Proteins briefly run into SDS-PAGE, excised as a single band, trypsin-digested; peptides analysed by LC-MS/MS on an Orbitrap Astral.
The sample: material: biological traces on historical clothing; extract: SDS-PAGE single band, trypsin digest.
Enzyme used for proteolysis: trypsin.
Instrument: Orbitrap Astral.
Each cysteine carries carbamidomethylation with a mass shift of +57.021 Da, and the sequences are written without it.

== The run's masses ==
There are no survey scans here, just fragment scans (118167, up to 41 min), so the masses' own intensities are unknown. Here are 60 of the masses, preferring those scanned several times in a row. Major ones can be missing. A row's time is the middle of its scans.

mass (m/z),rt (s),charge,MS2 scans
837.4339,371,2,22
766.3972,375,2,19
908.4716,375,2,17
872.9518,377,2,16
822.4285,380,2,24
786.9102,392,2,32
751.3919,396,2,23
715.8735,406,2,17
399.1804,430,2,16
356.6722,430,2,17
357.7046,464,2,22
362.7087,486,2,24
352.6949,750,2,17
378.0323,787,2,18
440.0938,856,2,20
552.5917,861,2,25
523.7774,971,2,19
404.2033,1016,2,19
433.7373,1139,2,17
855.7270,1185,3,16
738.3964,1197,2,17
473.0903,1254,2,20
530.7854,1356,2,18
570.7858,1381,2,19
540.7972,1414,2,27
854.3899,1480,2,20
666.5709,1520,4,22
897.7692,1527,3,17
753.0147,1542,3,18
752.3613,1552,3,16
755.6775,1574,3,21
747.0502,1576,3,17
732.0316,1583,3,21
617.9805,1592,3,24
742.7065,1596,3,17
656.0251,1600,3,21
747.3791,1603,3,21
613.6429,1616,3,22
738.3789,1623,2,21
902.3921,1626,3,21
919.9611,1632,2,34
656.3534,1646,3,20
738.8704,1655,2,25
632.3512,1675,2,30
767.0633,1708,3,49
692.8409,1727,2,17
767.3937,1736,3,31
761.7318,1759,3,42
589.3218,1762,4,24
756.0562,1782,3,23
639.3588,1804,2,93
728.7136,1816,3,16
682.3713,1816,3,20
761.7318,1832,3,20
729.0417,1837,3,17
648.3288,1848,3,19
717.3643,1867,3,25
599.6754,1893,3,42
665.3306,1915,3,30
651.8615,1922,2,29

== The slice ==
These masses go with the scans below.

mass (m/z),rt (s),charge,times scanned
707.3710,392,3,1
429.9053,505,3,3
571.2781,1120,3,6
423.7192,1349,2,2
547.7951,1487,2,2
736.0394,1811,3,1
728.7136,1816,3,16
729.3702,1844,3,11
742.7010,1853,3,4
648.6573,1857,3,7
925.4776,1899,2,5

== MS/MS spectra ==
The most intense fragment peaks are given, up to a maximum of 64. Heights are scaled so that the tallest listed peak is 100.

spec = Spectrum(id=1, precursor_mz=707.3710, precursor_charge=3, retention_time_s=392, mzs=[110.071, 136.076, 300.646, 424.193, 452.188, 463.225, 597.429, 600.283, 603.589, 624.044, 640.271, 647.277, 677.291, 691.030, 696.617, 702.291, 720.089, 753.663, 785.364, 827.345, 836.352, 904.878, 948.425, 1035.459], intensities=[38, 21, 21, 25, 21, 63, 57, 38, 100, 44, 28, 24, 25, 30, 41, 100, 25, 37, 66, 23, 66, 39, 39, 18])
Putative peptide: no reliable match

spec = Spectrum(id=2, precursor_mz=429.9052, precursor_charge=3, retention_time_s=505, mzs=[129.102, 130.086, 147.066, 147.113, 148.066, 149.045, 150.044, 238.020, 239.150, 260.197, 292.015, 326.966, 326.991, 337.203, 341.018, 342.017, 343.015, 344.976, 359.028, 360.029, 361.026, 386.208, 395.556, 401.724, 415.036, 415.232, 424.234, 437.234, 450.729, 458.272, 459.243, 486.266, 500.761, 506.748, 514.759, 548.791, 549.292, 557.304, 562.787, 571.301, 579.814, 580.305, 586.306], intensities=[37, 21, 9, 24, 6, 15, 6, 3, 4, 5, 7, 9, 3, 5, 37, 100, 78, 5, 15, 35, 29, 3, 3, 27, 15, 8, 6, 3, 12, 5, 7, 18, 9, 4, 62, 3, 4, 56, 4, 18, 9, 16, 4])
Putative peptide: VRTEEREQIK
Assignment confidence: 0.85
Peak annotations: y1 147.113 | y2 260.197 | y5^2+ 337.203 | y6^2+ 401.724 | b4 486.266 | b6^2+ 386.208 | b7^2+ 450.729 | b8^2+ 514.759 | b9^2+ 571.301 | y1-18 129.102 | y1-17 130.086 | y9-17^2+ 586.306 | b2-17 239.150 | b9-17^2+ 562.787 | a4 458.272 | parent-17^3+ 424.234

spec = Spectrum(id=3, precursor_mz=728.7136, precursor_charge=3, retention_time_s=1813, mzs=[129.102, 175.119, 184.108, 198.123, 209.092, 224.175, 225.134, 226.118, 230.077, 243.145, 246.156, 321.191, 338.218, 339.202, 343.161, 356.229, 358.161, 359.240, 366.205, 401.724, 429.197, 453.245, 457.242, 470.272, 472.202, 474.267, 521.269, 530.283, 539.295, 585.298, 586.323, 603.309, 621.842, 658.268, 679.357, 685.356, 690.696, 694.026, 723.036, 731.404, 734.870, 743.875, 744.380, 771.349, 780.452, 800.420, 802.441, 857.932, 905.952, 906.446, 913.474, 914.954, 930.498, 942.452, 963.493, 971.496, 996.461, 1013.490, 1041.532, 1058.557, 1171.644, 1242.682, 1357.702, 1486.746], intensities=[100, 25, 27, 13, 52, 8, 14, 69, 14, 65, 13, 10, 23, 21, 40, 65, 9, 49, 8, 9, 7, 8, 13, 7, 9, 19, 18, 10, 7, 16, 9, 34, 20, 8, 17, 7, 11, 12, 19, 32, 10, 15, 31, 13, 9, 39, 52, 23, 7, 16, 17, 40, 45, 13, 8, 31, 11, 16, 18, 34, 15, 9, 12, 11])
Putative peptide: NKLNDLEDALQQAKEDLAR
Assignment confidence: 0.99
Peak annotations: y1 175.119 | y2 246.156 | y3 359.240 | y4 474.267 | y5 603.309 | y6 731.404 | y6^2+ 366.205 | y7 802.441 | y7^2+ 401.724 | y8 930.498 | y9 1058.557 | y10 1171.644 | y10^2+ 586.323 | y11 1242.682 | y11^2+ 621.842 | y12 1357.702 | y12^2+ 679.357 | y13 1486.746 | y13^2+ 743.875 | y14^2+ 800.420 | y15^2+ 857.932 | y16^2+ 914.954 | y17^2+ 971.496 | y18^3+ 690.696 | b2 243.145 | b3 356.229 | b4 470.272 | b5 585.298 | b8 942.452 | b9 1013.490 | y4-17 457.242 | y8-17 913.474 | y9-17 1041.532 | y9-17^2+ 521.269 | y13-18^2+ 734.870 | y16-18^2+ 905.952 | y16-17^2+ 906.446 | b2-18 225.134 | b2-17 226.118 | b3-18 338.218 | b3-17 339.202 | b4-17 453.245 | b9-17 996.461 | parent-17^3+ 723.036 | internal ND 230.077 | internal LND 343.161 | internal DLE 358.161 | internal LEDA 429.197 | internal NDLE 472.202

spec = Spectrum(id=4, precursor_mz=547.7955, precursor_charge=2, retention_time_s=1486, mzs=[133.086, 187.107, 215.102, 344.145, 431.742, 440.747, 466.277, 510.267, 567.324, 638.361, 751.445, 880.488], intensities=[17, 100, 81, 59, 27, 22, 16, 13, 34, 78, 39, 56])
Putative peptide: DVEIATYRK
Assignment confidence: 0.99
Peak annotations: y3 466.277 | y4 567.324 | y5 638.361 | y6 751.445 | y7 880.488 | y7^2+ 440.747 | b2 215.102 | b3 344.145 | y7-18^2+ 431.742 | a2 187.107

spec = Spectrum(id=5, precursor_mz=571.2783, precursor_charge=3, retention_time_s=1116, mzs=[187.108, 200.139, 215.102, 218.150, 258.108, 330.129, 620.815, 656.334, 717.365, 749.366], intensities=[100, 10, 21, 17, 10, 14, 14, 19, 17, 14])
Putative peptide: DVDAAYM[+15.9949]NKVELEAK
Assignment confidence: 0.75
Next best: DVDAAYM[+15.9949]NKVELQ[+0.9840]AK - 0.10
Peak annotations, taking the likeliest candidate: y2 218.150 | y10^2+ 620.815 | y11^2+ 656.334 | y13^2+ 749.366 | b2 215.102 | b3 330.129 | y2-18 200.139 | y13-64^2+ 717.365 | a2 187.108 | internal DAA 258.108

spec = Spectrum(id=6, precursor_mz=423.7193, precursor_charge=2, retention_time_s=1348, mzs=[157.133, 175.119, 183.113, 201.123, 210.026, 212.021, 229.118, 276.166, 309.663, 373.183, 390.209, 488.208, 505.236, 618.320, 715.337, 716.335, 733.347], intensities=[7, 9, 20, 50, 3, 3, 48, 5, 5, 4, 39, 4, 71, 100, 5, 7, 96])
Putative peptide: LDIDNTR
Assignment confidence: 0.99
Peak annotations: y1 175.119 | y2 276.166 | y3 390.209 | y4 505.236 | y5 618.320 | y5^2+ 309.663 | y6 733.347 | b2 229.118 | y3-17 373.183 | y4-17 488.208 | y6-18 715.337 | a2 201.123

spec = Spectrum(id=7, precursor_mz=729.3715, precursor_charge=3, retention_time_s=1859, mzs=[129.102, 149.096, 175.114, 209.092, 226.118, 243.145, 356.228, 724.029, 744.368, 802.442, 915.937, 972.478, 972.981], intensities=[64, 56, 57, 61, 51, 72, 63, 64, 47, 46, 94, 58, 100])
Putative peptide: NKLN[+0.9840]DLEDALQQ[+0.9840]AKEDLAR
Assignment confidence: 0.25
Next best: NKLN[+0.9840]DLEDALQ[+0.9840]QAKEDLAR - 0.20; NKLNDLEDALQ[+0.9840]Q[+0.9840]AKEDLAR - 0.10
Peak annotations, taking the likeliest candidate: y7 802.442 | y13^2+ 744.368 | y16^2+ 915.937 | y17^2+ 972.478 | b2 243.145 | b3 356.228 | b2-17 226.118 | y17^2+ iso1 972.981

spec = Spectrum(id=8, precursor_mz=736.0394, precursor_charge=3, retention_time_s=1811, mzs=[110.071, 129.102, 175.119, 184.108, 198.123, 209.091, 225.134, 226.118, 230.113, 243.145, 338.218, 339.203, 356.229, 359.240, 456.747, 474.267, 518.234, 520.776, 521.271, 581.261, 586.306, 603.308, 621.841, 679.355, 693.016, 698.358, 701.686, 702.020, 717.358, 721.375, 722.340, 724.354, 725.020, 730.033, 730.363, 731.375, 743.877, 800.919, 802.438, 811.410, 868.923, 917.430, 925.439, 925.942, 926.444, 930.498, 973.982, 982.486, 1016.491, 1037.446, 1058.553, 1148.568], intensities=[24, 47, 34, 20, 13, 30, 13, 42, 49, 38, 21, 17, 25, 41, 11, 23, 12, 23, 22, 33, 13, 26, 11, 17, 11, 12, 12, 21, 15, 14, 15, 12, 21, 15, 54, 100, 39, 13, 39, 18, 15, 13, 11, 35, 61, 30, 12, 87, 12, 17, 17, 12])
Relative to scan 3, this peptide measures about 21.98 Da heavier. The peaks in common include scan 3's y4, y5, y7, y8, y9, y11^2+, y12^2+ and y13^2+. Moved by the same mass, divided by the ion's charge: scan 3's y15^2+ to 868.923, y16^2+ to 925.942, y17^2+ to 982.486.
Putative peptide: NKLNDLEDALQQAKEDLAR plus a sodium ion in place of a proton (+21.982 Da), site not determined
Assignment confidence: 0.90
Peak annotations: y1 175.119 | y3 359.240 | y4 474.267 | y5 603.308 | y7 802.438 | y8 930.498 | y9 1058.553 | y11^2+ 621.841 | y12^2+ 679.355 | y13^2+ 743.877 | y15^2+ 868.923 | y16^2+ 925.942 | y17^2+ 982.486 | b2 243.145 | b3 356.229 | b9^2+ 518.234 | b18^2+ 1016.491 | y8-18^2+ 456.747 | y9-18^2+ 520.776 | y9-17^2+ 521.271 | y16-17^2+ 917.430 | b2-18 225.134 | b2-17 226.118 | b3-18 338.218 | b3-17 339.203 | parent-18^3+ 730.033 | parent-17^3+ 730.363 | y16^2+ iso1 926.444

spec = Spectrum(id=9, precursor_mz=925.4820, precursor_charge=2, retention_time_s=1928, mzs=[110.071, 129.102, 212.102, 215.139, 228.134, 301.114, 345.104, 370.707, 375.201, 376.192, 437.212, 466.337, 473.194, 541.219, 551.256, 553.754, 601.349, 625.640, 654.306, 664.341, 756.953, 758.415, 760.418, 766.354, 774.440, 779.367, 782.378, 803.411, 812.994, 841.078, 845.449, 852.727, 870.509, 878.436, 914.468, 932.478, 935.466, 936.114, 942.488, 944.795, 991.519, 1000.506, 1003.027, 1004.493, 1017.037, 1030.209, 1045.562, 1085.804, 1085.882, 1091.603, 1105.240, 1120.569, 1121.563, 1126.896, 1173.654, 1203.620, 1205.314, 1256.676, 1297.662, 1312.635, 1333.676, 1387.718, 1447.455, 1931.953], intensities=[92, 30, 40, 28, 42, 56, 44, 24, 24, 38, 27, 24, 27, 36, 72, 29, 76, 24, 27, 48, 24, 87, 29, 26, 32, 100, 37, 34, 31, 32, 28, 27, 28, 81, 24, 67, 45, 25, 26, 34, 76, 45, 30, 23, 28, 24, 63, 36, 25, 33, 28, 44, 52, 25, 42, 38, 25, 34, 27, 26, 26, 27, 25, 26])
Putative peptide: DKLRVVETGGNSFAAER at M+1
Assignment confidence: 0.55
Peak annotations: y3 375.201 | y15^2+ 803.411 | b12 1256.676

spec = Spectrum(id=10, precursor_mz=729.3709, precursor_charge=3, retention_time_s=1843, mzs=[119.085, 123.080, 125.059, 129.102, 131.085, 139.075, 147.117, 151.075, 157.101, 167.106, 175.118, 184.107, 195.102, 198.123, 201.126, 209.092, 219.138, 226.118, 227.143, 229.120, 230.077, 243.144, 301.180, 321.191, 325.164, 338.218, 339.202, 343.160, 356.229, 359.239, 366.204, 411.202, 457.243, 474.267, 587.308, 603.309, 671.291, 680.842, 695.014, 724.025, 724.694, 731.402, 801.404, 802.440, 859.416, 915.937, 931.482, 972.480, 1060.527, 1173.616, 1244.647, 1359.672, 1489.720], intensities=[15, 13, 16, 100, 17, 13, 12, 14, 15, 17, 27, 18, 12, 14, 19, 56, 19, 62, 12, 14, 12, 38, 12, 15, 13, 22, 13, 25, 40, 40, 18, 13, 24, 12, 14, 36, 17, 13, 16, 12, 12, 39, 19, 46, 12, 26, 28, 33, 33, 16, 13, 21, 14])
Relative to scan 3, this peptide measures about 1.97 Da heavier. Shared peaks include scan 3's b3, y1, y3, y4, y5, y6, y6^2+ and y7. Moved by the same mass, divided by the ion's charge: scan 3's y9 to 1060.527, y10 to 1173.616, y10^2+ to 587.308, y11 to 1244.647, y12 to 1359.672.
Putative peptide: NKLNDLEDALQ[+0.9840]Q[+0.9840]AKEDLAR
Assignment confidence: 0.99
Peak annotations: y1 175.118 | y3 359.239 | y4 474.267 | y5 603.309 | y6 731.402 | y6^2+ 366.204 | y7 802.440 | y8 931.482 | y9 1060.527 | y10 1173.616 | y10^2+ 587.308 | y11 1244.647 | y12 1359.672 | y14^2+ 801.404 | y16^2+ 915.937 | y17^2+ 972.480 | b2 243.144 | b3 356.229 | y4-17 457.243 | y4-17^2+ 229.120 | b2-17 226.118 | b3-18 338.218 | b3-17 339.202 | internal ND 230.077 | internal LND 343.160

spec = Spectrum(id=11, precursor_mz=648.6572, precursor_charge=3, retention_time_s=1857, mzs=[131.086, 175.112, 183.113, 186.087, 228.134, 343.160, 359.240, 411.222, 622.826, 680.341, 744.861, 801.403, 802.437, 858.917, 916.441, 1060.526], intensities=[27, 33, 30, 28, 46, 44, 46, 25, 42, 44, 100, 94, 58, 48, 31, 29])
Against scan 10, this peptide measures about 242.14 Da lighter. Recurring here: scan 10's y3, y7, y9 and y14^2+.
Putative peptide: LNDLEDALQ[+0.9840]Q[+0.9840]AKEDLAR
Assignment confidence: 0.98
Peak annotations: y3 359.240 | y7 802.437 | y9 1060.526 | y11^2+ 622.826 | y12^2+ 680.341 | y13^2+ 744.861 | y14^2+ 801.403 | y15^2+ 858.917 | b2 228.134 | b3 343.160

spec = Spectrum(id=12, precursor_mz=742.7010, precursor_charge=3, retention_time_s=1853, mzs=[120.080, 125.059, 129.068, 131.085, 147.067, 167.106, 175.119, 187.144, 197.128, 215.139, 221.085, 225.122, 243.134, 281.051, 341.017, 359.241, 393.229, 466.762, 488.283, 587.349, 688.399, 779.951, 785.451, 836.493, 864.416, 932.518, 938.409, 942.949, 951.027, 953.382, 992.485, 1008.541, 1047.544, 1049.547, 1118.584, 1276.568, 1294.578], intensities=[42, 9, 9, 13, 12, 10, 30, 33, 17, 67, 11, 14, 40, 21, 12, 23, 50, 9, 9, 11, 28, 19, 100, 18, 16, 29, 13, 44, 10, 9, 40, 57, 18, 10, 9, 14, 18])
Putative peptide: ELVGTDATEVAADFPTVEALR + a sodium ion in place of a proton (+21.982 Da) (site open)
Assignment confidence: 0.90
Peak annotations: y1 175.119 | y3 359.241 | y4 488.283 | y5 587.349 | y6 688.399 | y7 785.451 | y7^2+ 393.229 | y8 932.518 | y8^2+ 466.762 | y9 1047.544 | y10 1118.584 | y18^2+ 942.949 | y19^2+ 992.485 | b2 243.134 | b9 938.409 | b13 1294.578 | b2-18 225.122 | b13-18 1276.568 | a2 215.139 | immonium F 120.080

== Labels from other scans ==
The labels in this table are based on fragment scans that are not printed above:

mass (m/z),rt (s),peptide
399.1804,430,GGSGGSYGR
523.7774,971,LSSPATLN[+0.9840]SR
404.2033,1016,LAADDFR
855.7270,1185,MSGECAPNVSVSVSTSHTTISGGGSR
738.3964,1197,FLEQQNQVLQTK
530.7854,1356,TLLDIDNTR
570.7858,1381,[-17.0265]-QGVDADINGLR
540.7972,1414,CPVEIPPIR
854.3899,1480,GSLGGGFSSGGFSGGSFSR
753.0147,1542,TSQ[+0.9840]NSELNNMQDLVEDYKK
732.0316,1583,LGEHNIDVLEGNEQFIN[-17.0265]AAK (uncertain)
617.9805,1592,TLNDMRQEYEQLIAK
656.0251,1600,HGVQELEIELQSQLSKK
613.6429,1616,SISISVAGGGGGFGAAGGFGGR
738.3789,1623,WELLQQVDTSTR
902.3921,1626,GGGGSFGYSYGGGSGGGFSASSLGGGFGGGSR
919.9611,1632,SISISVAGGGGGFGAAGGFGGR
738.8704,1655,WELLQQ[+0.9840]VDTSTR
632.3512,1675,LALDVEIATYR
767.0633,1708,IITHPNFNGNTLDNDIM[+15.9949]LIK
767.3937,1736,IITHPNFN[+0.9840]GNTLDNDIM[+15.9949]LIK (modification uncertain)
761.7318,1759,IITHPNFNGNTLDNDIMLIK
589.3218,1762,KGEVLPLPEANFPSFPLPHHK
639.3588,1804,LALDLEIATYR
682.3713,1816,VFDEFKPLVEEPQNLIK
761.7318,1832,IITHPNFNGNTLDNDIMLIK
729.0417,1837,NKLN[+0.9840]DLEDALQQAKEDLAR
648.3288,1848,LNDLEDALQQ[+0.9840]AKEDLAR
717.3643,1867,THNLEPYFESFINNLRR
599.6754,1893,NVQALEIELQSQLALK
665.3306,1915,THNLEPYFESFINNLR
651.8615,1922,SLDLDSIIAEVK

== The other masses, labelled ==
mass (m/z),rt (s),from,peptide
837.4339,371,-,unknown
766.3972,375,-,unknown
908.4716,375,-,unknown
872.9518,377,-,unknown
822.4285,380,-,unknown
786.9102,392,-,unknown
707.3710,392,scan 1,unknown
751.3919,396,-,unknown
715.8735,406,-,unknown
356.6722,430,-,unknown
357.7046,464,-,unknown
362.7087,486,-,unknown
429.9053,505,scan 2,VRTEEREQIK
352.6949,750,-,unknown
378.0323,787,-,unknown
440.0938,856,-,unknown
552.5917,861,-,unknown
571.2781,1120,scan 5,DVDAAYM[+15.9949]NKVELEAK (uncertain)
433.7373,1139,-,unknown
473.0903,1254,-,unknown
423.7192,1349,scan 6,LDIDNTR
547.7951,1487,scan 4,DVEIATYRK
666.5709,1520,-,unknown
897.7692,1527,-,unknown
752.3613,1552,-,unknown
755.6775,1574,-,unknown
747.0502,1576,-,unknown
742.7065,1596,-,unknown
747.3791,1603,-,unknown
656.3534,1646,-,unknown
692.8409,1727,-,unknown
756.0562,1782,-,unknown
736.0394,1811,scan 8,"NKLNDLEDALQQAKEDLAR and a sodium ion in place of a proton (+21.982 Da), position not fixed by the fragments"
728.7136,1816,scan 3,NKLNDLEDALQQAKEDLAR
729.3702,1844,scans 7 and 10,NKLNDLEDALQ[+0.9840]Q[+0.9840]AKEDLAR
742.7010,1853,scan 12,"ELVGTDATEVAADFPTVEALR plus a sodium ion in place of a proton (+21.982 Da), site not determined"
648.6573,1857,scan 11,LNDLEDALQ[+0.9840]Q[+0.9840]AKEDLAR
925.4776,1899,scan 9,DKLRVVETGGNSFAAER at M+1 (uncertain)